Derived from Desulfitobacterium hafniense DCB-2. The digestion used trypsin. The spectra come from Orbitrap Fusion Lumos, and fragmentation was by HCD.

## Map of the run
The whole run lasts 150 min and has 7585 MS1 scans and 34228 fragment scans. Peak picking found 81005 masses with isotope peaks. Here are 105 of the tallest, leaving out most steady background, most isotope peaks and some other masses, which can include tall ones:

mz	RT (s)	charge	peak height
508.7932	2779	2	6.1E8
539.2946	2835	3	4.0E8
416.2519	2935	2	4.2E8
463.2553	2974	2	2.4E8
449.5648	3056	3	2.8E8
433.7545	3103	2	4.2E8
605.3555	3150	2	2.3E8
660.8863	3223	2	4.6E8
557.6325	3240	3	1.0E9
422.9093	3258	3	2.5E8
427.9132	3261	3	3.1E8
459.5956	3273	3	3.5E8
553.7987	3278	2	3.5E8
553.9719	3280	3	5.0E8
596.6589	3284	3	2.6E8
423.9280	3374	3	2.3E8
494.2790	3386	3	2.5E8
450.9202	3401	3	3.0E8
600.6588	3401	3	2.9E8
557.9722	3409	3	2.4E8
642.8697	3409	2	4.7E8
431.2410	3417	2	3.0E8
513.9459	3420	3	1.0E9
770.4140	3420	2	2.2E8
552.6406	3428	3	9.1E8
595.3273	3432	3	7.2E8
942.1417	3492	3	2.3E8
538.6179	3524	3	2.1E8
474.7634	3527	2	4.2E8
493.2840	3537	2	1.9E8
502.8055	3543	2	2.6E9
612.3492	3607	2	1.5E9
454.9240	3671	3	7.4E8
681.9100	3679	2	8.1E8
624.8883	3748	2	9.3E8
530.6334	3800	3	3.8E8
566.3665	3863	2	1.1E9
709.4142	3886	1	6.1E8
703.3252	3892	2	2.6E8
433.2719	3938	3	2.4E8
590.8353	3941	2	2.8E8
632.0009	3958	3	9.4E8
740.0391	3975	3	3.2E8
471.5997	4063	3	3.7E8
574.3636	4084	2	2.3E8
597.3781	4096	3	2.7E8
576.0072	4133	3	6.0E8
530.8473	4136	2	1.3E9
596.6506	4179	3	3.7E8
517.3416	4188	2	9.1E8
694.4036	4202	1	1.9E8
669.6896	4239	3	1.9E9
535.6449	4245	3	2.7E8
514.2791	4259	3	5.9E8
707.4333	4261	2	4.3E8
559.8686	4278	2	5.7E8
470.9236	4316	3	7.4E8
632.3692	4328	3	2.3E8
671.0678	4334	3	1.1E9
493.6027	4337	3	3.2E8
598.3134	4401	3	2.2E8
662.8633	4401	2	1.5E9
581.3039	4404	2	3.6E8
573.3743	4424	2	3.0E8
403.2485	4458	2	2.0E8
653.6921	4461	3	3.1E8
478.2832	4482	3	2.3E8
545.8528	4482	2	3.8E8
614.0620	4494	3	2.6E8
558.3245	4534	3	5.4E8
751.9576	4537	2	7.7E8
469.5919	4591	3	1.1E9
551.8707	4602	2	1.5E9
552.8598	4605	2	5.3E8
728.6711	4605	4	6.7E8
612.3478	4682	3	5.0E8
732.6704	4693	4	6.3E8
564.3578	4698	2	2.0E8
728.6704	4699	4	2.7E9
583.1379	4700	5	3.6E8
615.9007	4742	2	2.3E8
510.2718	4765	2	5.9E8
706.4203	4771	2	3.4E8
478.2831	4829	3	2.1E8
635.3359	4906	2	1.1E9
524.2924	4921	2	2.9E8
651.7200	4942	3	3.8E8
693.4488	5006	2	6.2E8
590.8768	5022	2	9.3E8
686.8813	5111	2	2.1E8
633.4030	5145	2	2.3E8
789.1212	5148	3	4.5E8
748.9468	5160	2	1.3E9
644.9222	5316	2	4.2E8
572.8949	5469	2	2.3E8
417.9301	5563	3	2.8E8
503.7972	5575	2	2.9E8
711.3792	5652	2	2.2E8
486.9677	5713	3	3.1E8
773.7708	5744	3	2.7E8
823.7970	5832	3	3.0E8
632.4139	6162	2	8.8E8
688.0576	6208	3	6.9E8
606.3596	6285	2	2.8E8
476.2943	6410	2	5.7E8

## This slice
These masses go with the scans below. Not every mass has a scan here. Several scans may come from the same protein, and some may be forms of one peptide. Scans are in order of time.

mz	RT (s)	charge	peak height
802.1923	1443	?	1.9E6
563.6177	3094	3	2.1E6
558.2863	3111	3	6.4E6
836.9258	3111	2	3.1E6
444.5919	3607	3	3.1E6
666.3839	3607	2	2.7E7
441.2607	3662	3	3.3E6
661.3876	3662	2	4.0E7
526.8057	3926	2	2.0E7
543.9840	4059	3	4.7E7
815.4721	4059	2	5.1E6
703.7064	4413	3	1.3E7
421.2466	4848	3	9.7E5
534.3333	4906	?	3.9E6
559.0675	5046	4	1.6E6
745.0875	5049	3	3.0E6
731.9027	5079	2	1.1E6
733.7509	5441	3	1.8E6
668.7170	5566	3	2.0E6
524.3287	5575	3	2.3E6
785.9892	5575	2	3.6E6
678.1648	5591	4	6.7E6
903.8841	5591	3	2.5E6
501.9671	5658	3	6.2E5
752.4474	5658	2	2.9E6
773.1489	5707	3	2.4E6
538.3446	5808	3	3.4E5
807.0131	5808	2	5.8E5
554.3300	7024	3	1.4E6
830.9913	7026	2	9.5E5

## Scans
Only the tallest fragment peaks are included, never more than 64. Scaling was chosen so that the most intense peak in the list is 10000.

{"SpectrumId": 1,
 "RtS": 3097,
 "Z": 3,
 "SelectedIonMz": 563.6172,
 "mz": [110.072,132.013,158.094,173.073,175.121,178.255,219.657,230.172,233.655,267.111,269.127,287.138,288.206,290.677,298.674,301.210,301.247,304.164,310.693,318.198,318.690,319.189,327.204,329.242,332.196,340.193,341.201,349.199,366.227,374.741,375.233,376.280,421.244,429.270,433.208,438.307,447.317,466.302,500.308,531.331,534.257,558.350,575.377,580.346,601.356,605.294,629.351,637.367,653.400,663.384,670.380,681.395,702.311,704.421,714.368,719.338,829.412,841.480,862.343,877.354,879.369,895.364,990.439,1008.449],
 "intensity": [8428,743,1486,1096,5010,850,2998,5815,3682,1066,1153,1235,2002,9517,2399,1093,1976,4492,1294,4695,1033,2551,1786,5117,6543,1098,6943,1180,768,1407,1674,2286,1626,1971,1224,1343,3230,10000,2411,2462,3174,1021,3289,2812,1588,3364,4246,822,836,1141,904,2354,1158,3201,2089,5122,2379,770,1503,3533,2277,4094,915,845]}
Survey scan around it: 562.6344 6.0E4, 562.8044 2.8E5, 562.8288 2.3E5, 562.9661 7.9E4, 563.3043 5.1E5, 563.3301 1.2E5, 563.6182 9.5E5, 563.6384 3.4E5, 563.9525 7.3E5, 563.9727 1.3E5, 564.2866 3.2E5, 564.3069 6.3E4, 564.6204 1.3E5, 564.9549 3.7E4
Ion assignments: none
Sequence: none found

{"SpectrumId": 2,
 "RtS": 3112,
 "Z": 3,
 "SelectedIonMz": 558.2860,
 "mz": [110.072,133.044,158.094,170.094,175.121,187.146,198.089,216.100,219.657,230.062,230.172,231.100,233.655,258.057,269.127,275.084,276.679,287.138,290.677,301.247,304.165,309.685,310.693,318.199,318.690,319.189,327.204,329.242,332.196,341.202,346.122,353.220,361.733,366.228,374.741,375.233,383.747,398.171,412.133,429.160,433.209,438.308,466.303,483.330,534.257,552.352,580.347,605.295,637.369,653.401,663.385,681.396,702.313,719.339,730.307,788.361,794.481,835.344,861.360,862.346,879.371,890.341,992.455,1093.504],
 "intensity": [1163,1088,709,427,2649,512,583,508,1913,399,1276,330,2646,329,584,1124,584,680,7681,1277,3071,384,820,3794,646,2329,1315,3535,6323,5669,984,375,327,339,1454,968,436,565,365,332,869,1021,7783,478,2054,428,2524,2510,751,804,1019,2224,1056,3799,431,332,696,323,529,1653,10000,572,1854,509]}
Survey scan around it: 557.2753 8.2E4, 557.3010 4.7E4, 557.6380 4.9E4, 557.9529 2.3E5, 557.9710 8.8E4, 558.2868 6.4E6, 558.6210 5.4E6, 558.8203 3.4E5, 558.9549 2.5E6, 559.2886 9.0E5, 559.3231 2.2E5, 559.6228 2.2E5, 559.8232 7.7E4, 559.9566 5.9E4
Ion assignments: 175.121 = y(1); 304.165 = y(2); 433.209 = y(3); 534.257 = y(4); 605.295 = y(5); 719.339 = y(6); 879.371 = y(7); 992.455 = y(8); 1093.504 = y(9); 329.242 = b(1); 466.303 = b(2); 233.655 = b(2)²⁺; 580.347 = b(3); 290.677 = b(3)²⁺; 681.396 = b(4); 341.202 = b(4)²⁺; 794.481 = b(5); 158.094 = y(1)-NH3; 287.138 = y(2)-NH3; 702.313 = y(6)-NH3; 861.360 = y(7)-H2O; 862.346 = y(7)-NH3; 663.385 = b(4)-H2O; 332.196 = b(4)-H2O²⁺; 301.247 = a(1); 438.308 = a(2); 552.352 = a(3); 653.401 = a(4); 198.089 = int. NT-H2O; 216.100 = int. NT; 231.100 = int. TE; 275.084 = int. C[+57.0215]N; 346.122 = int. C[+57.0215]NA; 110.072 = imm. H; 133.044 = imm. C(cam); 230.172 = intact tag
Sequence: [+229.1629]-VHNTIC[+57.0215]NATEER 0.99
Protein: 4-hydroxy-3-methylbut-2-enyl diphosphate reductase (ispH, B8G2Q3)

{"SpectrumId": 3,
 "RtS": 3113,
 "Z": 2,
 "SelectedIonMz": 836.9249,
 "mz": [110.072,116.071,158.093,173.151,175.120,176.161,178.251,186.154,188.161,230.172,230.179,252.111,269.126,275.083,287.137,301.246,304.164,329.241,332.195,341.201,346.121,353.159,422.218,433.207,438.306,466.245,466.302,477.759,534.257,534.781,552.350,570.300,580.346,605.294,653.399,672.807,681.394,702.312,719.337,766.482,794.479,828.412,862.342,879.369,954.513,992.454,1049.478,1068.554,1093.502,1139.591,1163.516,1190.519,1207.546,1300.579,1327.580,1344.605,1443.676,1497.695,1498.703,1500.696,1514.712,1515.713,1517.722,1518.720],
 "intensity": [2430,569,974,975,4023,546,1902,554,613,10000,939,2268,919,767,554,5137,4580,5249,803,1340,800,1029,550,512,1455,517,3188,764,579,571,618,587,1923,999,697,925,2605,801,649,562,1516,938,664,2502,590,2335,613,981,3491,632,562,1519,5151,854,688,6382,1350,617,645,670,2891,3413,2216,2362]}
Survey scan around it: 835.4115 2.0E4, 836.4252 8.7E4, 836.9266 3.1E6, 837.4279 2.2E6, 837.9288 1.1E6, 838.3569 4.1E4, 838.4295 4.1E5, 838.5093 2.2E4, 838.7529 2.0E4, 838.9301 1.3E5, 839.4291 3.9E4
The same neutral mass as scan 2, at another charge and at about the same time. Shared peaks include that scan's y(2), y(3), y(4), y(5), y(6), y(7), y(8) and y(9).
Ion assignments: 175.120 = y(1); 304.164 = y(2); 433.207 = y(3); 534.257 = y(4); 605.294 = y(5); 719.337 = y(6); 879.369 = y(7); 992.454 = y(8); 1093.502 = y(9); 1207.546 = y(10); 1344.605 = y(11); 672.807 = y(11)²⁺; 329.241 = b(1); 466.302 = b(2); 580.346 = b(3); 681.394 = b(4); 794.479 = b(5); 954.513 = b(6); 477.759 = b(6)²⁺; 1068.554 = b(7); 534.781 = b(7)²⁺; 1139.591 = b(8); 570.300 = b(8)²⁺; 158.093 = y(1)-NH3; 287.137 = y(2)-NH3; 702.312 = y(6)-NH3; 862.342 = y(7)-NH3; 1190.519 = y(10)-NH3; 1327.580 = y(11)-NH3; 301.246 = a(1); 438.306 = a(2); 552.350 = a(3); 653.399 = a(4); 766.482 = a(5); 828.412 = parent-NH3²⁺; 252.111 = int. HN; 275.083 = int. C[+57.0215]N; 346.121 = int. C[+57.0215]NA; 353.159 = int. HNT; 466.245 = int. HNTI; 110.072 = imm. H; 230.172 = intact tag
Sequence: [+229.1629]-VHNTIC[+57.0215]NATEER 0.99
Protein: 4-hydroxy-3-methylbut-2-enyl diphosphate reductase (ispH, B8G2Q3)

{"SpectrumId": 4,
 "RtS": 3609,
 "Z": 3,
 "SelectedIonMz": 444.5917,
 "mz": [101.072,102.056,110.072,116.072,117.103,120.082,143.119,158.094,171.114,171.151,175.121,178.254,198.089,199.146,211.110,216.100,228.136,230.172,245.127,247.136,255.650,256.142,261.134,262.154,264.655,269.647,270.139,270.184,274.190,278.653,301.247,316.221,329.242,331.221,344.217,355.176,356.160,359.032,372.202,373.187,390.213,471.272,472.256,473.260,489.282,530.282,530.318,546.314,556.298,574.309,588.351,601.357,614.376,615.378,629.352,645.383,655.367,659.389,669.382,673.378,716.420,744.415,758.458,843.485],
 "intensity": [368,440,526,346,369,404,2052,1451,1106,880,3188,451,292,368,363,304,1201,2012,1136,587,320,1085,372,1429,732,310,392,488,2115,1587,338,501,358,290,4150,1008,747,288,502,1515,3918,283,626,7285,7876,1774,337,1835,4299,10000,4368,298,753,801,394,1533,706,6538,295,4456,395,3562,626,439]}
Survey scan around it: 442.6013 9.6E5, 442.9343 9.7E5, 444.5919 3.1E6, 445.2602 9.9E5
Ion assignments: 175.121 = y(1); 262.154 = y(2); 390.213 = y(3); 489.282 = y(4); 588.351 = y(5); 659.389 = y(6); 758.458 = y(7); 344.217 = b(1); 473.260 = b(2); 574.309 = b(3); 673.378 = b(4); 744.415 = b(5); 843.485 = b(6); 158.094 = y(1)-NH3; 245.127 = y(2)-NH3; 372.202 = y(3)-H2O; 373.187 = y(3)-NH3; 471.272 = y(4)-H2O; 472.256 = y(4)-NH3; 556.298 = b(3)-H2O; 655.367 = b(4)-H2O; 316.221 = a(1); 546.314 = a(3); 645.383 = a(4); 716.420 = a(5); 143.119 = int. VA-CO; 171.114 = int. VA; 171.151 = int. VV-CO; 198.089 = int. QS-H2O; 199.146 = int. VV; 216.100 = int. QS; 228.136 = int. VQ; 270.184 = int. VAV; 101.072 = imm. Q; 102.056 = imm. E; 230.172 = intact tag
Sequence: [+229.1629]-NETVAVVQSR 0.99
Protein: Formiminotransferase-cyclodeaminase (Dhaf_3495, B8FQ52)

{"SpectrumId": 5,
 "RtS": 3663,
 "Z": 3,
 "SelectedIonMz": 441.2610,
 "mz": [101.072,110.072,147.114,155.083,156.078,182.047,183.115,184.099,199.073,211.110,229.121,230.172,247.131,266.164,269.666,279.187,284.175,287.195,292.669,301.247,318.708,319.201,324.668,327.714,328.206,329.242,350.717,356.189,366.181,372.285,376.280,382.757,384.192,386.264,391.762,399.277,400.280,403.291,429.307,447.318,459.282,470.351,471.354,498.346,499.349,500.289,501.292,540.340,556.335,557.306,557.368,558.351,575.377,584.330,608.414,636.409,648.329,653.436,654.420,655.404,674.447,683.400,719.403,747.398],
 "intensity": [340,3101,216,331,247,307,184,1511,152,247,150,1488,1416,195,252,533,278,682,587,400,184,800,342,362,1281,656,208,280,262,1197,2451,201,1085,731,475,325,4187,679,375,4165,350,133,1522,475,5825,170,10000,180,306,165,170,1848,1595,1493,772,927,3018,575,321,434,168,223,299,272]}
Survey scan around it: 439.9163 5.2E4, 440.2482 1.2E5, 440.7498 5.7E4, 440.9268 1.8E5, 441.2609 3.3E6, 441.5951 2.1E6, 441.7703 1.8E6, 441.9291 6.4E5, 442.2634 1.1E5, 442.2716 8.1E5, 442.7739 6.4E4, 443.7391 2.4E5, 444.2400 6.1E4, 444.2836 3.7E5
Ion assignments: 376.280 = y(1); 447.318 = y(2); 575.377 = y(3); 674.447 = y(4); 329.242 = b(1); 386.264 = b(2); 501.292 = b(3); 648.329 = b(4); 747.398 = b(5); 429.307 = y(2)-H2O; 557.368 = y(3)-H2O; 558.351 = y(3)-NH3; 584.330 = b(4)-CH4SO; 683.400 = b(5)-CH4SO; 301.247 = a(1); 719.403 = a(5); 101.072 = imm. Q; 230.172 = intact tag
Sequence: [+229.1629]-VGDM[+15.9949]VQAK[+229.1629] 0.99
Protein: 4-hydroxy-3-methylbut-2-enyl diphosphate reductase (ispH, B8G2Q3)

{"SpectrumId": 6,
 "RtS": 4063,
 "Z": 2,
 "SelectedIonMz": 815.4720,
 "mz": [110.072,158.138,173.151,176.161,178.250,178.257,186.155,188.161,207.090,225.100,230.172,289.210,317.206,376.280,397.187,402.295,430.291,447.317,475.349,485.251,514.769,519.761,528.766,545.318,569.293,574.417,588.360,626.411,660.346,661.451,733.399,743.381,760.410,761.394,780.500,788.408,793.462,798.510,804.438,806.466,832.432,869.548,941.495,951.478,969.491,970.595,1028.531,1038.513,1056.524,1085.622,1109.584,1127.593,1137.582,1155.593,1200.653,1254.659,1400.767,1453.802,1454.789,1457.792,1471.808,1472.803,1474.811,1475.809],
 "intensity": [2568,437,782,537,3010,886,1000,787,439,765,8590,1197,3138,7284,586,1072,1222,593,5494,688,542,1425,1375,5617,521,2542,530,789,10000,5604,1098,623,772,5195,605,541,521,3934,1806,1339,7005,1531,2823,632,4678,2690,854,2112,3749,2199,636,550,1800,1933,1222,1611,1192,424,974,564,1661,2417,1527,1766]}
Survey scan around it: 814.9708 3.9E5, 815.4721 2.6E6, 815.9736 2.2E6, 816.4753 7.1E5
Ion assignments: 376.280 = y(1); 475.349 = y(2); 574.417 = y(3); 661.451 = y(4); 798.510 = y(5); 869.548 = y(6); 970.595 = y(7); 1085.622 = y(8); 1200.653 = y(9); 317.206 = b(1); 430.291 = b(2); 545.318 = b(3); 660.346 = b(4); 761.394 = b(5); 832.432 = b(6); 969.491 = b(7); 485.251 = b(7)²⁺; 1056.524 = b(8); 528.766 = b(8)²⁺; 1155.593 = b(9); 1254.659 = b(10); 780.500 = y(5)-H2O; 743.381 = b(5)-H2O; 951.478 = b(7)-H2O; 1038.513 = b(8)-H2O; 519.761 = b(8)-H2O²⁺; 1137.582 = b(9)-H2O; 569.293 = b(9)-H2O²⁺; 289.210 = a(1); 402.295 = a(2); 733.399 = a(5); 804.438 = a(6); 941.495 = a(7); 1028.531 = a(8); 1127.593 = a(9); 806.466 = parent-H2O²⁺; 207.090 = int. HS-H2O; 225.100 = int. HS; 397.187 = int. TAHS; 110.072 = imm. H; 230.172 = intact tag
Sequence: [+229.1629]-SLDDTAHSVVK[+229.1629] 0.99
Protein: Glycolate oxidase iron-sulfur subunit (Dhaf_4384, B8FVI7)

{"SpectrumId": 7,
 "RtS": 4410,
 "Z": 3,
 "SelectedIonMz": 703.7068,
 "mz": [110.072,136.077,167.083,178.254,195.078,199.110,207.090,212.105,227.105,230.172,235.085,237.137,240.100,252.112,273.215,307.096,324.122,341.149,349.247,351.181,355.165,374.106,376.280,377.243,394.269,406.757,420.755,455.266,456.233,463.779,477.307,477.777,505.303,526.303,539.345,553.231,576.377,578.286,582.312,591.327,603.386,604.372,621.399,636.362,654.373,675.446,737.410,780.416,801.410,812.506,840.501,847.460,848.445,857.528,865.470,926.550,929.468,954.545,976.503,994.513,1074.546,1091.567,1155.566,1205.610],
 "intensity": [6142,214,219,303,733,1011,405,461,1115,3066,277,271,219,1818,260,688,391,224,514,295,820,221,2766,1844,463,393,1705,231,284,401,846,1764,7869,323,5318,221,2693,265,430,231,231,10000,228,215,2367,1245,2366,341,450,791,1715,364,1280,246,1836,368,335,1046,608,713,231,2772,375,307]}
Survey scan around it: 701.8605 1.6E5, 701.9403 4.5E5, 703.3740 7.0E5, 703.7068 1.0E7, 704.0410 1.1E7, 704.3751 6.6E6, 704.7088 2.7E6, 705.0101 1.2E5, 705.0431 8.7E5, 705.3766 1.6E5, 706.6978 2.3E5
Ion assignments: 376.280 = y(1); 539.345 = y(2); 654.373 = y(3); 801.410 = y(4); 929.468 = y(5); 1155.566 = y(7); 578.286 = y(7)²⁺; 377.243 = b(1); 505.303 = b(2); 604.372 = b(3); 840.501 = b(5); 420.755 = b(5)²⁺; 954.545 = b(6); 477.777 = b(6)²⁺; 526.303 = b(7)²⁺; 636.362 = y(3)-H2O; 737.410 = y(4)-CH4SO; 865.470 = y(5)-CH4SO; 456.233 = y(5)-H2O²⁺; 994.513 = y(6)-CH4SO; 1091.567 = y(7)-CH4SO; 1205.610 = y(8)-CH4SO; 582.312 = b(8)-NH3²⁺; 349.247 = a(1); 477.307 = a(2); 576.377 = a(3); 812.506 = a(5); 926.550 = a(6); 199.110 = int. PE-CO; 212.105 = int. NP; 227.105 = int. PE; 237.137 = int. VH; 252.112 = int. HN; 341.149 = int. NPE; 351.181 = int. VHN; 355.165 = int. PEQ; 110.072 = imm. H; 136.077 = imm. Y; 230.172 = intact tag
Sequence: [+229.1629]-FQVVHNPEQM[+15.9949]DYK[+229.1629] 0.99
Protein: TRAP dicarboxylate transporter-DctP subunit (Dhaf_1241, B8G183)

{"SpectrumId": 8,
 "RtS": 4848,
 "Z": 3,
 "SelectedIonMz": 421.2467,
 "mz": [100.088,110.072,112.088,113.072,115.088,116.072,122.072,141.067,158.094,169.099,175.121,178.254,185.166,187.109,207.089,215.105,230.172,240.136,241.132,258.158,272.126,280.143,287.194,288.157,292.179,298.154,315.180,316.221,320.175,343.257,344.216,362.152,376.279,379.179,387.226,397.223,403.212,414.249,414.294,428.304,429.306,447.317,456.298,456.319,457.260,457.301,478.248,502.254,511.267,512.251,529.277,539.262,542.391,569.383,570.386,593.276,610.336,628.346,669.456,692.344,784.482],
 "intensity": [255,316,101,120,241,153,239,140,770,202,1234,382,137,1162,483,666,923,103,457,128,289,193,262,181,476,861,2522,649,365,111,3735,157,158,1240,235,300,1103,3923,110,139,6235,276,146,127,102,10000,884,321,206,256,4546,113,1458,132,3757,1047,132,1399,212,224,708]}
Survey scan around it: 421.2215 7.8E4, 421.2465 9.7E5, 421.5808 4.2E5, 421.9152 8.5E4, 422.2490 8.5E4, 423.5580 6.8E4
Ion assignments: 175.121 = y(1); 379.179 = y(3); 478.248 = y(4); 593.276 = y(5); 692.344 = y(6); 287.194 = b(1); 344.216 = b(2); 457.301 = b(3); 570.386 = b(4); 669.456 = b(5); 784.482 = b(6); 158.094 = y(1)-NH3; 258.158 = y(2)-CH4SO; 315.180 = y(3)-CH4SO; 362.152 = y(3)-NH3; 414.249 = y(4)-CH4SO; 529.277 = y(5)-CH4SO; 628.346 = y(6)-CH4SO; 316.221 = a(2); 429.306 = a(3); 542.391 = a(4); 187.109 = int. VD-CO; 215.105 = int. VD; 272.126 = int. DVG; 112.088 = imm. R-NH3; 230.172 = intact tag
Sequence: [+229.1629]-GGLIVDVGM[+15.9949]R 0.99
Protein: 4-hydroxy-3-methylbut-2-enyl diphosphate reductase (ispH, B8G2Q3)

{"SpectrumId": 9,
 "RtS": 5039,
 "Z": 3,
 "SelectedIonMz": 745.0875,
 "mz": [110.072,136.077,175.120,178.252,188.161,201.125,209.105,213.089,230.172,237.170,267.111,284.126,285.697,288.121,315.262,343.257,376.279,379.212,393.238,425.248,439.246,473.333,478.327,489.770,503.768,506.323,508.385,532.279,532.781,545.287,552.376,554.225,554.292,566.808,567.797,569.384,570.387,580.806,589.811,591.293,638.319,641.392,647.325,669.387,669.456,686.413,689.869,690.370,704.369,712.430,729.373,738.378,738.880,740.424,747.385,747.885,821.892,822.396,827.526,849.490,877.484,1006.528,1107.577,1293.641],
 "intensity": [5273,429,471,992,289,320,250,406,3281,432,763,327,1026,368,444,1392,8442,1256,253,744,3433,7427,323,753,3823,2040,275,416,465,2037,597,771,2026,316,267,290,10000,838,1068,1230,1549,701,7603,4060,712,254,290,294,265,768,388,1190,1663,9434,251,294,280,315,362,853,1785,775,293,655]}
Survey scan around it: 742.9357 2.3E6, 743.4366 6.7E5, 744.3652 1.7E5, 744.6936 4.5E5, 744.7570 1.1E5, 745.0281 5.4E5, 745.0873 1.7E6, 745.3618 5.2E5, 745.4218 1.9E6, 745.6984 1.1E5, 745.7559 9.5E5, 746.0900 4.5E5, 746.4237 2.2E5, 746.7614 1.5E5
Ion assignments: 376.279 = y(1); 473.333 = y(2); 237.170 = y(2)²⁺; 570.387 = y(3); 285.697 = y(3)²⁺; 669.456 = y(4); 827.526 = y(6); 343.257 = b(1); 506.323 = b(2); 669.387 = b(3); 740.424 = b(4); 877.484 = b(5); 439.246 = b(5)²⁺; 1006.528 = b(6); 503.768 = b(6)²⁺; 1107.577 = b(7); 554.292 = b(7)²⁺; 589.811 = b(8)²⁺; 1293.641 = b(9); 647.325 = b(9)²⁺; 747.385 = b(11)²⁺; 552.376 = y(3)-H2O; 545.287 = b(7)-H2O²⁺; 580.806 = b(8)-H2O²⁺; 638.319 = b(9)-H2O²⁺; 738.378 = b(11)-H2O²⁺; 315.262 = a(1); 478.327 = a(2); 641.392 = a(3); 712.430 = a(4); 849.490 = a(5); 201.125 = int. IS; 209.105 = int. AH; 267.111 = int. HE; 288.121 = int. TAD; 110.072 = imm. H; 136.077 = imm. Y; 230.172 = intact tag; 738.880 = b(11)-H2O²⁺ 13C; 747.885 = b(11)²⁺ 13C
Sequence: [+229.1629]-LYYAHETADISAVPPK[+229.1629] 0.99
Protein: isochorismate synthase (Dhaf_0469, B8FTY7)

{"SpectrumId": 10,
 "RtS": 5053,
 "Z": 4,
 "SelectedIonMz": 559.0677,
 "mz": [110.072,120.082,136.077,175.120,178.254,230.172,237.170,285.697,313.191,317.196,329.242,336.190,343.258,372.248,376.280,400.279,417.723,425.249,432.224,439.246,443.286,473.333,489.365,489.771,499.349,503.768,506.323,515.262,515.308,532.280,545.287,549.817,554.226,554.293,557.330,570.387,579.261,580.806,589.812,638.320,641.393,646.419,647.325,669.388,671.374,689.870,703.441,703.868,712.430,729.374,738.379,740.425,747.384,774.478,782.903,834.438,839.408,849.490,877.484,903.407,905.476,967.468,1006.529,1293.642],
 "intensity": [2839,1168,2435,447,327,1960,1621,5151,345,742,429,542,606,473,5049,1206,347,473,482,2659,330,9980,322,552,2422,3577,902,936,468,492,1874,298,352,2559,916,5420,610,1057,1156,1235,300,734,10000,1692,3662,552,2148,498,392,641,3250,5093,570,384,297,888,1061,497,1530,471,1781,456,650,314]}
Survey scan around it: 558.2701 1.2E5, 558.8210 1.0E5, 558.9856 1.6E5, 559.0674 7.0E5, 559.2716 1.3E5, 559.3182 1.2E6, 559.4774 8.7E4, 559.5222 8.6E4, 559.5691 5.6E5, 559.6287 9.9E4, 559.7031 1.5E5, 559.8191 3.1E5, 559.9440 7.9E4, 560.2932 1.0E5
Same neutral mass as scan 9, in a different charge state and at about the same time. Recurring here: that scan's b(9), b(9)²⁺, b(11)²⁺, y(1), y(2), y(2)²⁺, y(3) and y(3)²⁺.
Ion assignments: 376.280 = y(1); 473.333 = y(2); 237.170 = y(2)²⁺; 570.387 = y(3); 285.697 = y(3)²⁺; 343.258 = b(1); 506.323 = b(2); 669.388 = b(3); 740.425 = b(4); 877.484 = b(5); 439.246 = b(5)²⁺; 1006.529 = b(6); 503.768 = b(6)²⁺; 554.293 = b(7)²⁺; 589.812 = b(8)²⁺; 1293.642 = b(9); 647.325 = b(9)²⁺; 703.868 = b(10)²⁺; 747.384 = b(11)²⁺; 782.903 = b(12)²⁺; 545.287 = b(7)-H2O²⁺; 580.806 = b(8)-H2O²⁺; 638.320 = b(9)-H2O²⁺; 738.379 = b(11)-H2O²⁺; 641.393 = a(3); 712.430 = a(4); 849.490 = a(5); 110.072 = imm. H; 136.077 = imm. Y; 230.172 = intact tag
Sequence: [+229.1629]-LYYAHETADISAVPPK[+229.1629] 0.99
Protein: isochorismate synthase (Dhaf_0469, B8FTY7)

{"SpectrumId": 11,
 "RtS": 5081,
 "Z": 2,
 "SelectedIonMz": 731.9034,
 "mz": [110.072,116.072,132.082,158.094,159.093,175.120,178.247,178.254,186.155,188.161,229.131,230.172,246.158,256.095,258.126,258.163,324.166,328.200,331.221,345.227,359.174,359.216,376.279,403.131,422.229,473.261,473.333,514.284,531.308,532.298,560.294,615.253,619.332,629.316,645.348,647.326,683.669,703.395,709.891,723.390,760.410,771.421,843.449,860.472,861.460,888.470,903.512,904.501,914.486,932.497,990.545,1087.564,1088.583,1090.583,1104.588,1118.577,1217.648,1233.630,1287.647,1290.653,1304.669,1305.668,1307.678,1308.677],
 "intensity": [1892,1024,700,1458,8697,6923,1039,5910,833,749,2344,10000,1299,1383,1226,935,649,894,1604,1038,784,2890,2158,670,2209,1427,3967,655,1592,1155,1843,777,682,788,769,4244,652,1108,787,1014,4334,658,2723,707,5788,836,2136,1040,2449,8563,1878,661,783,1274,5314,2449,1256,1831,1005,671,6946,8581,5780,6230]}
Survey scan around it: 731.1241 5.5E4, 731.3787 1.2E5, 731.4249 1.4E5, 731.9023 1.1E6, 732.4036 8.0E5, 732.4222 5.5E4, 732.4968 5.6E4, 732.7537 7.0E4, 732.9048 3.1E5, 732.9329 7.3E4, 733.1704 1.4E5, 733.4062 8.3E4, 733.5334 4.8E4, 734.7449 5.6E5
Ion assignments: 175.120 = y(1); 246.158 = y(2); 345.227 = y(3); 531.308 = y(4); 703.395 = y(6); 903.512 = y(8); 990.545 = y(9); 1104.588 = y(10); 359.216 = b(1); 473.261 = b(2); 560.294 = b(3); 647.326 = b(4); 760.410 = b(5); 861.460 = b(6); 932.497 = b(7); 1118.577 = b(8); 1217.648 = b(9); 158.094 = y(1)-NH3; 229.131 = y(2)-NH3; 328.200 = y(3)-NH3; 514.284 = y(4)-NH3; 1087.564 = y(10)-NH3; 629.316 = b(4)-H2O; 843.449 = b(6)-H2O; 914.486 = b(7)-H2O; 331.221 = a(1); 532.298 = a(3); 619.332 = a(4); 904.501 = a(7); 1090.583 = a(8); 723.390 = parent-NH3²⁺; 258.126 = int. AW; 359.174 = int. TAW; 159.093 = imm. W; 230.172 = intact tag
Sequence: [+229.1629]-ENSSLTAWVAR 0.99
Protein: isochorismate synthase (Dhaf_0469, B8FTY7)

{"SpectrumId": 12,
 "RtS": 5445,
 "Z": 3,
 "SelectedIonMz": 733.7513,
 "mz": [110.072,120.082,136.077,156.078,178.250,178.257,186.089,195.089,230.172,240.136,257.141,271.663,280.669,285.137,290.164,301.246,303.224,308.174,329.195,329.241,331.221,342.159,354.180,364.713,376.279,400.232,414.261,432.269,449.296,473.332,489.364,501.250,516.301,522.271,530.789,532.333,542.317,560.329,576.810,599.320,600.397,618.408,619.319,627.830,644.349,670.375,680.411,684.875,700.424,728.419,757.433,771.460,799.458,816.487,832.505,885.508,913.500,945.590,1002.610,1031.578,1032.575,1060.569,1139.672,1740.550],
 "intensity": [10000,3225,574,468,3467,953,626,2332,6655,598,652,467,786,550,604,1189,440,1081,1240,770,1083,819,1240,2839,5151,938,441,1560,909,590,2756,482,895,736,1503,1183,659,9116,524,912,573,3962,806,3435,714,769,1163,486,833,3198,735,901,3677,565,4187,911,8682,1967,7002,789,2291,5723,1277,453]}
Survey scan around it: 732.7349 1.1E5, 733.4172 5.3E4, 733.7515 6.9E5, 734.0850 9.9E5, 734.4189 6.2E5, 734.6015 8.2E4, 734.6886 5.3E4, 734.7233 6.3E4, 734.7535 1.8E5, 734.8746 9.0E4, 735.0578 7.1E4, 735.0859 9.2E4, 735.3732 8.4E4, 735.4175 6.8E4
Ion assignments: 376.279 = y(1); 489.364 = y(2); 618.408 = y(3); 832.505 = y(5); 945.590 = y(6); 1002.610 = y(7); 1139.672 = y(8); 331.221 = b(1); 432.269 = b(2); 560.329 = b(3); 728.419 = b(5); 799.458 = b(6); 913.500 = b(7); 1060.569 = b(8); 599.320 = b(9)²⁺; 627.830 = b(10)²⁺; 600.397 = y(3)-H2O; 414.261 = b(2)-H2O; 542.317 = b(3)-H2O; 619.319 = b(10)-NH3²⁺; 303.224 = a(1); 532.333 = a(3); 700.424 = a(5); 771.460 = a(6); 885.508 = a(7); 1032.575 = a(8); 186.089 = int. AN; 195.089 = int. HG; 240.136 = int. PAA; 257.141 = int. FH-CO; 285.137 = int. FH; 308.174 = int. HGI; 342.159 = int. FHG; 354.180 = int. PAAN; 501.250 = int. PAANF; 110.072 = imm. H; 120.082 = imm. F; 230.172 = intact tag
Sequence: [+229.1629]-TTQPAANFHGIVDELK[+229.1629] 0.99
Protein: 4-hydroxy-3-methylbut-2-enyl diphosphate reductase (ispH, B8G2Q3)

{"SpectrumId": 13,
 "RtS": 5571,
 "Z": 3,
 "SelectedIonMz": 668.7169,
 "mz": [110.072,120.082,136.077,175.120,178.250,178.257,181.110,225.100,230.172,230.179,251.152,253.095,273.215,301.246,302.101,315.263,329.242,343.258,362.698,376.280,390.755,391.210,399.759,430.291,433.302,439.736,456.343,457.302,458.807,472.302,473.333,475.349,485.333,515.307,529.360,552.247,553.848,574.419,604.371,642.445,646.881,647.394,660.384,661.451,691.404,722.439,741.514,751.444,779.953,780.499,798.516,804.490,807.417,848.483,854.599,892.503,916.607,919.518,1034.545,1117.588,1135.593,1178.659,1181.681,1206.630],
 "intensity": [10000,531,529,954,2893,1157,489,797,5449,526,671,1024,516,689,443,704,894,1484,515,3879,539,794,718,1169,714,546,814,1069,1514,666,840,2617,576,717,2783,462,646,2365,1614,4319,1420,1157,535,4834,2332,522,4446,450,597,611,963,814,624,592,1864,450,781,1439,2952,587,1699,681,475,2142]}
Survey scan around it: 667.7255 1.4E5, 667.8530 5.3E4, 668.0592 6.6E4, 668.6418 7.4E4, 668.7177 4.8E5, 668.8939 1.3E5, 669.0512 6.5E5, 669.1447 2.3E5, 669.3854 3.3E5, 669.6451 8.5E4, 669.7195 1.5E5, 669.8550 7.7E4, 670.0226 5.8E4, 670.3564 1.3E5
Relative to scan 6, this peptide measures about 374.20 Da heavier. Shared peaks include that scan's y(1), y(2), y(3), y(4) and y(5). Shifted by that mass: that scan's b(1) to 691.404 (b(4) here), b(2) to 804.490 (b(5) here), b(3) to 919.518 (b(6) here), b(4) to 1034.545 (b(7) here), b(5) to 1135.593 (b(8) here).
Ion assignments: 376.280 = y(1); 475.349 = y(2); 574.419 = y(3); 661.451 = y(4); 798.516 = y(5); 399.759 = y(5)²⁺; 343.258 = b(1); 457.302 = b(2); 604.371 = b(3); 691.404 = b(4); 804.490 = b(5); 919.518 = b(6); 1034.545 = b(7); 1135.593 = b(8); 1206.630 = b(9); 780.499 = y(5)-H2O; 390.755 = y(5)-H2O²⁺; 1117.588 = b(8)-H2O; 315.263 = a(1); 225.100 = int. HS; 110.072 = imm. H; 120.082 = imm. F; 230.172 = intact tag
Sequence: [+229.1629]-LNFSLDDTAHSVVK[+229.1629] 0.99
Protein: Glycolate oxidase iron-sulfur subunit (Dhaf_4384, B8FVI7)

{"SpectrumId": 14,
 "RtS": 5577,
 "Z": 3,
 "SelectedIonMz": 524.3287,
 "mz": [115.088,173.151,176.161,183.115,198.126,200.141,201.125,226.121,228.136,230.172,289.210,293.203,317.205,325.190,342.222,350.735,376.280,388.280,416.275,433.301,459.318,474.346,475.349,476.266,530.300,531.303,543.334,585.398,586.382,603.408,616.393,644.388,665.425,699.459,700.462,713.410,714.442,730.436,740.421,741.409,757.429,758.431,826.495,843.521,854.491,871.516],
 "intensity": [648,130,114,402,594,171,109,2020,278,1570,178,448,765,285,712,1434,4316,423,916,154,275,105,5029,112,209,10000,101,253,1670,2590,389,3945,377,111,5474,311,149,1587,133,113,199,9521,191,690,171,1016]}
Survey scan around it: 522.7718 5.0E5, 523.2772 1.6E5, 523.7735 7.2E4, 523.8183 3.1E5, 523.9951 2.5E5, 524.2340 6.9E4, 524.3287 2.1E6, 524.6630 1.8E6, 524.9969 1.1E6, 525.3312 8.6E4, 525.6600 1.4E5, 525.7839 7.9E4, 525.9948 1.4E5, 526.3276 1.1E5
Ion assignments: 376.280 = y(1); 475.349 = y(2); 603.408 = y(3); 700.462 = y(4); 350.735 = y(4)²⁺; 317.205 = b(1); 416.275 = b(2); 531.303 = b(3); 644.388 = b(4); 758.431 = b(5); 871.516 = b(6); 585.398 = y(3)-H2O; 586.382 = y(3)-NH3; 342.222 = y(4)-NH3²⁺; 740.421 = b(5)-H2O; 741.409 = b(5)-NH3; 854.491 = b(6)-NH3; 289.210 = a(1); 388.280 = a(2); 616.393 = a(4); 730.436 = a(5); 843.521 = a(6); 198.126 = int. PQ-CO; 200.141 = int. IN-CO; 226.121 = int. PQ; 228.136 = int. IN; 325.190 = int. NLP; 230.172 = intact tag
Sequence: [+229.1629]-SVDINLPQVK[+229.1629] 0.99
Protein: Formiminotransferase-cyclodeaminase (Dhaf_3495, B8FQ52)

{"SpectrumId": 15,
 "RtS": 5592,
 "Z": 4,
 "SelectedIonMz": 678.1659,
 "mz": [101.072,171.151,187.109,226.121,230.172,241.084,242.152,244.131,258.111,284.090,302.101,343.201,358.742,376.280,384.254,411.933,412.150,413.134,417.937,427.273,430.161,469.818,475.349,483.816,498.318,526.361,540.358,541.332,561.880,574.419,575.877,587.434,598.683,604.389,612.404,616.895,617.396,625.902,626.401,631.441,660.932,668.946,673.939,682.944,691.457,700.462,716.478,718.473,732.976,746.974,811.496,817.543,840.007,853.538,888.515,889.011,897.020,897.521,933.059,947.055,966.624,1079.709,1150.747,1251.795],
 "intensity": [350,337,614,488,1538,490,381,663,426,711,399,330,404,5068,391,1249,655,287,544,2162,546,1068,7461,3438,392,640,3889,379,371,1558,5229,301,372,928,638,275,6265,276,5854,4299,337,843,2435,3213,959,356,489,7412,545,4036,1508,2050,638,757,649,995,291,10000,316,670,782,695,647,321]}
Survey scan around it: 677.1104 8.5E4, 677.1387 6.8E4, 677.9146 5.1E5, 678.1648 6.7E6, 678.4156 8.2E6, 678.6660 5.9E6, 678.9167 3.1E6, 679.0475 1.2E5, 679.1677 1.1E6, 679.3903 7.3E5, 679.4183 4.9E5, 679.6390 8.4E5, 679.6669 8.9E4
Ion assignments: 376.280 = y(1); 475.349 = y(2); 574.419 = y(3); 631.441 = y(4); 718.473 = y(5); 817.543 = y(6); 587.434 = b(1); 716.478 = b(2); 358.742 = b(2)²⁺; 853.538 = b(3); 427.273 = b(3)²⁺; 966.624 = b(4); 483.816 = b(4)²⁺; 1079.709 = b(5); 540.358 = b(5)²⁺; 1150.747 = b(6); 575.877 = b(6)²⁺; 384.254 = b(6)³⁺; 1251.795 = b(7); 626.401 = b(7)²⁺; 417.937 = b(7)³⁺; 682.944 = b(8)²⁺; 746.974 = b(9)²⁺; 498.318 = b(9)³⁺; 811.496 = b(10)²⁺; 541.332 = b(10)³⁺; 840.007 = b(11)²⁺; 897.521 = b(12)²⁺; 598.683 = b(12)³⁺; 947.055 = b(13)²⁺; 700.462 = y(5)-H2O; 617.396 = b(7)-H2O²⁺; 673.939 = b(8)-H2O²⁺; 888.515 = b(12)-H2O²⁺; 889.011 = b(12)-NH3²⁺; 187.109 = int. VS; 226.121 = int. VSG-H2O; 242.152 = int. LQ; 244.131 = int. VSG; 258.111 = int. QE; 284.090 = int. EGD-H2O; 302.101 = int. EGD; 343.201 = int. TLQ; 430.161 = int. QEGD; 101.072 = imm. Q; 230.172 = intact tag
Sequence: [+229.1629]-K[+229.1629]EHLLATLQEGDVVSGVVK[+229.1629] 0.99
Protein: 4-hydroxy-3-methylbut-2-enyl diphosphate reductase (ispH, B8G2Q3)

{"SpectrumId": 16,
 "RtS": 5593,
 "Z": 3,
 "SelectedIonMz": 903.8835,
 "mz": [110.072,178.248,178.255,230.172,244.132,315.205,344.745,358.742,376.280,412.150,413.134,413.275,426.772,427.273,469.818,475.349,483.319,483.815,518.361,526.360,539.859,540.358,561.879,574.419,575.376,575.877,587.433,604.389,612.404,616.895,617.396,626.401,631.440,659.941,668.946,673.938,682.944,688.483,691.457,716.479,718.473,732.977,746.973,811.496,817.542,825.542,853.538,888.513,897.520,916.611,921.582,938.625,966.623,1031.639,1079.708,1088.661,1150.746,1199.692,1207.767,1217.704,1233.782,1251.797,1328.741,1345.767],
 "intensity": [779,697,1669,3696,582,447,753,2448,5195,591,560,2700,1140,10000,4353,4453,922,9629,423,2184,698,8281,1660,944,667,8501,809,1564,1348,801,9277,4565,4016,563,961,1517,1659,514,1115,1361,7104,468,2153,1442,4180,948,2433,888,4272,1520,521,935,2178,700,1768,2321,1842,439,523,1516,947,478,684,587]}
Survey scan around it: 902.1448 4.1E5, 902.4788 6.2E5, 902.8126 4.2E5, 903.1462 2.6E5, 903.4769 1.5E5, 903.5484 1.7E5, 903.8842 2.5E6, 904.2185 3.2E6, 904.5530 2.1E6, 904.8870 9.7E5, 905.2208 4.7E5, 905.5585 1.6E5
Same neutral mass as scan 15, at another charge and at about the same time. The peaks in common include scan 15's b(10)²⁺, b(12)²⁺, y(1), y(2), y(3), y(4), y(5) and y(6).
Ion assignments: 376.280 = y(1); 475.349 = y(2); 574.419 = y(3); 631.440 = y(4); 718.473 = y(5); 817.542 = y(6); 916.611 = y(7); 1031.639 = y(8); 1088.661 = y(9); 1217.704 = y(10); 1345.767 = y(11); 587.433 = b(1); 716.479 = b(2); 358.742 = b(2)²⁺; 853.538 = b(3); 427.273 = b(3)²⁺; 966.623 = b(4); 483.815 = b(4)²⁺; 1079.708 = b(5); 540.358 = b(5)²⁺; 1150.746 = b(6); 575.877 = b(6)²⁺; 1251.797 = b(7); 626.401 = b(7)²⁺; 682.944 = b(8)²⁺; 746.973 = b(9)²⁺; 811.496 = b(10)²⁺; 897.520 = b(12)²⁺; 1199.692 = y(10)-H2O; 1328.741 = y(11)-NH3; 1233.782 = b(7)-H2O; 617.396 = b(7)-H2O²⁺; 673.938 = b(8)-H2O²⁺; 888.513 = b(12)-H2O²⁺; 688.483 = a(2); 825.542 = a(3); 938.625 = a(4); 244.132 = int. VSG; 110.072 = imm. H; 230.172 = intact tag
Sequence: [+229.1629]-K[+229.1629]EHLLATLQEGDVVSGVVK[+229.1629] 0.99
Protein: 4-hydroxy-3-methylbut-2-enyl diphosphate reductase (ispH, B8G2Q3)

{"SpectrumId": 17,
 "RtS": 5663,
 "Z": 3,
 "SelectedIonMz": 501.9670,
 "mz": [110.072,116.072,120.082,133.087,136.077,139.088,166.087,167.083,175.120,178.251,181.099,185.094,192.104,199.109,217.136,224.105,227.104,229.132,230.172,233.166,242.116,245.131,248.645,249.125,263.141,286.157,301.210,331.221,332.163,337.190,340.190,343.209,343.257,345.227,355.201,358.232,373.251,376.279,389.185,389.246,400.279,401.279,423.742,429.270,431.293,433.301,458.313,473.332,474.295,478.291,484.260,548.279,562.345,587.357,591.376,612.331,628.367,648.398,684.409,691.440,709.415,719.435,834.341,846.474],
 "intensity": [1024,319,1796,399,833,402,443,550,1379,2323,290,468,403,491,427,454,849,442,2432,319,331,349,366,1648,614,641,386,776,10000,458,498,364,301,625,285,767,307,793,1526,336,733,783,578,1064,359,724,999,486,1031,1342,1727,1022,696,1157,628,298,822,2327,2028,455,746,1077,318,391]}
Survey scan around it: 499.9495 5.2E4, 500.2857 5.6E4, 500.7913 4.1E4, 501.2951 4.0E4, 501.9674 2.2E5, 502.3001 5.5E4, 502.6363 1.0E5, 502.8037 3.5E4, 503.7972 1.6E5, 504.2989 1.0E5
Ion assignments: 175.120 = y(1); 345.227 = y(3); 458.313 = y(4); 587.357 = y(5); 684.409 = y(6); 331.221 = b(1); 478.291 = b(2); 591.376 = b(3); 648.398 = b(4); 719.435 = b(5); 229.132 = y(2)-NH3; 691.440 = a(5); 340.190 = int. PEI; 120.082 = imm. F; 230.172 = intact tag
Sequence: [+229.1629]-TFLGATPEIVAR 0.99
Protein: isochorismate synthase (Dhaf_0469, B8FTY7)

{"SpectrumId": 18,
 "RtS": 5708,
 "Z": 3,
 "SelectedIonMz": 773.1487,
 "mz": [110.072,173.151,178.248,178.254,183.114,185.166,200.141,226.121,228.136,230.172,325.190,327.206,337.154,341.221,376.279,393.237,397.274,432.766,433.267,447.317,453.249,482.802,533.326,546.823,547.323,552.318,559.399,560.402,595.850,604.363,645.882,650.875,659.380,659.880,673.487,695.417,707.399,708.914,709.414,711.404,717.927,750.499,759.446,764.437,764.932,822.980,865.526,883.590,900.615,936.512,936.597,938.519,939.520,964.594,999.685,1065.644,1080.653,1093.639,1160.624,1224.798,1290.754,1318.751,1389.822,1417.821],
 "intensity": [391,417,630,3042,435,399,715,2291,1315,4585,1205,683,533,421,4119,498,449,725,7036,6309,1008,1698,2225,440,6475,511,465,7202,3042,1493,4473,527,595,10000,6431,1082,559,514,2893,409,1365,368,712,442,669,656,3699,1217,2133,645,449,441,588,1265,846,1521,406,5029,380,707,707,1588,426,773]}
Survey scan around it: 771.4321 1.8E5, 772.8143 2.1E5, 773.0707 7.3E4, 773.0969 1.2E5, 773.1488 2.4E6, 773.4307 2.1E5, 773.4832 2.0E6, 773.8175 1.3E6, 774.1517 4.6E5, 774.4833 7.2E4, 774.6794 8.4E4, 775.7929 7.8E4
Ion assignments: 376.279 = y(1); 447.317 = y(2); 560.402 = y(3); 673.487 = y(4); 900.615 = y(6); 999.685 = y(7); 1224.798 = y(9); 393.237 = b(1); 750.499 = b(2); 865.526 = b(3); 433.267 = b(3)²⁺; 964.594 = b(4); 482.802 = b(4)²⁺; 1093.639 = b(5); 547.323 = b(5)²⁺; 595.850 = b(6)²⁺; 1318.751 = b(7); 659.880 = b(7)²⁺; 1417.821 = b(8); 709.414 = b(8)²⁺; 822.980 = b(10)²⁺; 883.590 = y(6)-NH3; 650.875 = b(7)-H2O²⁺; 764.437 = b(9)-H2O²⁺; 764.932 = b(9)-NH3²⁺; 936.597 = a(4); 1065.644 = a(5); 1290.754 = a(7); 1389.822 = a(8); 200.141 = int. QV-CO; 226.121 = int. PQ; 228.136 = int. QV; 325.190 = int. PQV; 327.206 = int. VQV; 341.221 = int. QVI; 453.249 = int. PQVQ; 552.318 = int. PQVQV; 230.172 = intact tag
Sequence: [+229.1629]-YK[+229.1629]DVEPQVQVILAK[+229.1629] 0.99
Protein: Formiminotransferase-cyclodeaminase (Dhaf_3495, B8FQ52)

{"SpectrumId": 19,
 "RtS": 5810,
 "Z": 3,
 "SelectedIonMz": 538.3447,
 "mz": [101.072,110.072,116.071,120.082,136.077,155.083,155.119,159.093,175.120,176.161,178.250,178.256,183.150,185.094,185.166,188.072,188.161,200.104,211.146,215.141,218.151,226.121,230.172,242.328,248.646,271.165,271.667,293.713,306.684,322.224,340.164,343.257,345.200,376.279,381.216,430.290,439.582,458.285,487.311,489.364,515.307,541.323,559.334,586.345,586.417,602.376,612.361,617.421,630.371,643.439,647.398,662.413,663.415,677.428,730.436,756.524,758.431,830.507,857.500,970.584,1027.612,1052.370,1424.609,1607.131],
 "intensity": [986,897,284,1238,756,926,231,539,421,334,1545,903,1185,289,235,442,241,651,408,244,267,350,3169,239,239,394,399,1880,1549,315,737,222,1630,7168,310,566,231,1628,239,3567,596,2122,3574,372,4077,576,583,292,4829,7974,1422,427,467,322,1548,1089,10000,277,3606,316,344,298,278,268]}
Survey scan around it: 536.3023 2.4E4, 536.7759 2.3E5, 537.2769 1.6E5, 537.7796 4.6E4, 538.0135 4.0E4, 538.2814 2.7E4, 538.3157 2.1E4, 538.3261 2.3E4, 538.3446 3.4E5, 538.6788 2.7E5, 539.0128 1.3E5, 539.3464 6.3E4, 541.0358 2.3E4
Ion assignments: 376.279 = y(1); 489.364 = y(2); 586.417 = y(3); 293.713 = y(3)²⁺; 643.439 = y(4); 322.224 = y(4)²⁺; 756.524 = y(5); 345.200 = b(1); 458.285 = b(2); 559.334 = b(3); 630.371 = b(4); 758.431 = b(5); 857.500 = b(6); 970.584 = b(7); 1027.612 = b(8); 541.323 = b(3)-H2O; 612.361 = b(4)-H2O; 430.290 = a(2); 602.376 = a(4); 730.436 = a(5); 155.083 = int. GP; 183.150 = int. PL-CO; 200.104 = int. AQ; 211.146 = int. PL; 215.141 = int. IT; 101.072 = imm. Q; 230.172 = intact tag
Sequence: [+229.1629]-DITAQVIGPLK[+229.1629] 0.99
Protein: Uncharacterized protein (Dhaf_4671, B8FXR7)

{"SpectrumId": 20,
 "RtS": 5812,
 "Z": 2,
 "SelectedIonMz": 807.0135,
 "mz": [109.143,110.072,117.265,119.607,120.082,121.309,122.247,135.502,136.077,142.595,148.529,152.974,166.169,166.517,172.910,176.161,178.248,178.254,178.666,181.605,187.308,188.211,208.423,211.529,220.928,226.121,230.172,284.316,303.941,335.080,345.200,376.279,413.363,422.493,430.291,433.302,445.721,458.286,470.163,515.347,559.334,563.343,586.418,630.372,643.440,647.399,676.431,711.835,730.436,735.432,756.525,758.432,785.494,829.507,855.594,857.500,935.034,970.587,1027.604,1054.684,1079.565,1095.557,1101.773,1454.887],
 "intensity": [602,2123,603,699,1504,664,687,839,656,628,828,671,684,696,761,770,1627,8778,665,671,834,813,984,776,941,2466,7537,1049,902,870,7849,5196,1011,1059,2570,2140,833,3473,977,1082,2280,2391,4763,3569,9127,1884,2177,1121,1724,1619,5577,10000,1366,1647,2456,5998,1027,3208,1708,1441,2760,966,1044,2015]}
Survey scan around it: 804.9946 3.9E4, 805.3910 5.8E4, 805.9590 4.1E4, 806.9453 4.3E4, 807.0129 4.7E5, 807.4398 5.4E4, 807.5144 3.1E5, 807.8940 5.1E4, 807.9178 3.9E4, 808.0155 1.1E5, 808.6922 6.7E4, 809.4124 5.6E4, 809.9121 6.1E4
Same neutral mass as scan 19, in a different charge state and at about the same time. Shared peaks include that scan's b(5), b(6), b(7), b(8), y(1), y(3), y(4) and y(5).
Ion assignments: 376.279 = y(1); 586.418 = y(3); 643.440 = y(4); 756.525 = y(5); 855.594 = y(6); 1054.684 = y(8); 345.200 = b(1); 458.286 = b(2); 559.334 = b(3); 630.372 = b(4); 758.432 = b(5); 857.500 = b(6); 970.587 = b(7); 1027.604 = b(8); 430.291 = a(2); 730.436 = a(5); 829.507 = a(6); 230.172 = intact tag
Sequence: [+229.1629]-DITAQVIGPLK[+229.1629] 0.99
Protein: Uncharacterized protein (Dhaf_4671, B8FXR7)

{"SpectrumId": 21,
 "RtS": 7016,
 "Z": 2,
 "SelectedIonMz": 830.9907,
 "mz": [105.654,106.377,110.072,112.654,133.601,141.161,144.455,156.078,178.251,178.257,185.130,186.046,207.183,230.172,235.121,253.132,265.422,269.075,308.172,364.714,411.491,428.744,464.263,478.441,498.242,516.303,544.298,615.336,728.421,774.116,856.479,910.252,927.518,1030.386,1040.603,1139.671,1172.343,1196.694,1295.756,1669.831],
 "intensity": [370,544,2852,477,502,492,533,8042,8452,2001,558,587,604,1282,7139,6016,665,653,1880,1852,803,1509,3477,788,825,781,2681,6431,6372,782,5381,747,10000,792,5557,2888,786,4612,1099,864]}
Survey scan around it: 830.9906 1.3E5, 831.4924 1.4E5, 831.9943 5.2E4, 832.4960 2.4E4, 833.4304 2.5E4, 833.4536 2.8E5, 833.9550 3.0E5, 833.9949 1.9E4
Ion assignments: 156.078 = y(1); 253.132 = y(2); 544.298 = b(3); 615.336 = b(4); 728.421 = b(5); 856.479 = b(6); 927.518 = b(7); 1040.603 = b(8); 1139.671 = b(9); 1196.694 = b(10); 1295.756 = b(11); 235.121 = y(2)-H2O; 516.303 = a(3); 185.130 = int. AL; 110.072 = imm. H; 230.172 = intact tag
Sequence: [+229.1629]-GQEALQALVGVLPH 0.99
Protein: Methyl-accepting chemotaxis sensory transducer (Dhaf_1521, B8FP48)

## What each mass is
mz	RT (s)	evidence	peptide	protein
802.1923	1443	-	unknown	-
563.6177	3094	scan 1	unknown	-
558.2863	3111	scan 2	[+229.1629]-VHNTIC[+57.0215]NATEER	ispH
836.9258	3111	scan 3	[+229.1629]-VHNTIC[+57.0215]NATEER	ispH
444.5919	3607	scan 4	[+229.1629]-NETVAVVQSR	Formiminotransferase-cyclodeaminase (B8FQ52)
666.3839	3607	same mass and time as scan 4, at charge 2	[+229.1629]-NETVAVVQSR	Formiminotransferase-cyclodeaminase (B8FQ52)
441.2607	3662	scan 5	[+229.1629]-VGDM[+15.9949]VQAK[+229.1629]	ispH
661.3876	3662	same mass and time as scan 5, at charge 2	[+229.1629]-VGDM[+15.9949]VQAK[+229.1629]	ispH
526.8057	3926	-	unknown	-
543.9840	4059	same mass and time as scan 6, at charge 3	[+229.1629]-SLDDTAHSVVK[+229.1629]	Glycolate oxidase iron-sulfur subunit (B8FVI7)
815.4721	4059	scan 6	[+229.1629]-SLDDTAHSVVK[+229.1629]	Glycolate oxidase iron-sulfur subunit (B8FVI7)
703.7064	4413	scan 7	[+229.1629]-FQVVHNPEQM[+15.9949]DYK[+229.1629]	TRAP dicarboxylate transporter-DctP subunit (B8G183)
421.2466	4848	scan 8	[+229.1629]-GGLIVDVGM[+15.9949]R	ispH
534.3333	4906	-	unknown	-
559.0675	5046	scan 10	[+229.1629]-LYYAHETADISAVPPK[+229.1629]	isochorismate synthase (B8FTY7)
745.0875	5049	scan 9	[+229.1629]-LYYAHETADISAVPPK[+229.1629]	isochorismate synthase (B8FTY7)
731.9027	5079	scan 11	[+229.1629]-ENSSLTAWVAR	isochorismate synthase (B8FTY7)
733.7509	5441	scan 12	[+229.1629]-TTQPAANFHGIVDELK[+229.1629]	ispH
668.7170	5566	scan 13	[+229.1629]-LNFSLDDTAHSVVK[+229.1629]	Glycolate oxidase iron-sulfur subunit (B8FVI7)
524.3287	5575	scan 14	[+229.1629]-SVDINLPQVK[+229.1629]	Formiminotransferase-cyclodeaminase (B8FQ52)
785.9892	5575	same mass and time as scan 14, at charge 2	[+229.1629]-SVDINLPQVK[+229.1629]	Formiminotransferase-cyclodeaminase (B8FQ52)
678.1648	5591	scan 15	[+229.1629]-K[+229.1629]EHLLATLQEGDVVSGVVK[+229.1629]	ispH
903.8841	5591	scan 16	[+229.1629]-K[+229.1629]EHLLATLQEGDVVSGVVK[+229.1629]	ispH
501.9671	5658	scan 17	[+229.1629]-TFLGATPEIVAR	isochorismate synthase (B8FTY7)
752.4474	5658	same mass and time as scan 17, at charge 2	[+229.1629]-TFLGATPEIVAR	isochorismate synthase (B8FTY7)
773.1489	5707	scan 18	[+229.1629]-YK[+229.1629]DVEPQVQVILAK[+229.1629]	Formiminotransferase-cyclodeaminase (B8FQ52)
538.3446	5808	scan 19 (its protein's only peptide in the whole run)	[+229.1629]-DITAQVIGPLK[+229.1629]	Uncharacterized protein (B8FXR7) (rests on one peptide)
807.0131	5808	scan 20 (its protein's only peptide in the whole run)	[+229.1629]-DITAQVIGPLK[+229.1629]	Uncharacterized protein (B8FXR7) (rests on one peptide)
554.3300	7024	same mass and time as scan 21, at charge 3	[+229.1629]-GQEALQALVGVLPH	Methyl-accepting chemotaxis sensory transducer (B8FP48)
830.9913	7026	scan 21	[+229.1629]-GQEALQALVGVLPH	Methyl-accepting chemotaxis sensory transducer (B8FP48)

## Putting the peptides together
- Scans 2, 3, 5, 8, 12, 15 and 16: 5 peptides of 4-hydroxy-3-methylbut-2-enyl diphosphate reductase (ispH, B8G2Q3). These scans cover residues 159-174, 182-193, 398-407, 461-479 and 602-609 of its 661 residues.
- Scans 4, 14 and 18: 3 peptides of Formiminotransferase-cyclodeaminase (Dhaf_3495, B8FQ52). These scans cover residues 55-68, 168-177 and 201-210 of its 211 residues.
- Scans 6 and 13: 2 peptides of Glycolate oxidase iron-sulfur subunit (Dhaf_4384, B8FVI7). These scans cover residues 180-193 of its 414 residues.
- Scans 9, 10, 11 and 17: 3 peptides of isochorismate synthase (Dhaf_0469, B8FTY7). These scans cover residues 96-111, 190-201 and 285-295 of its 386 residues.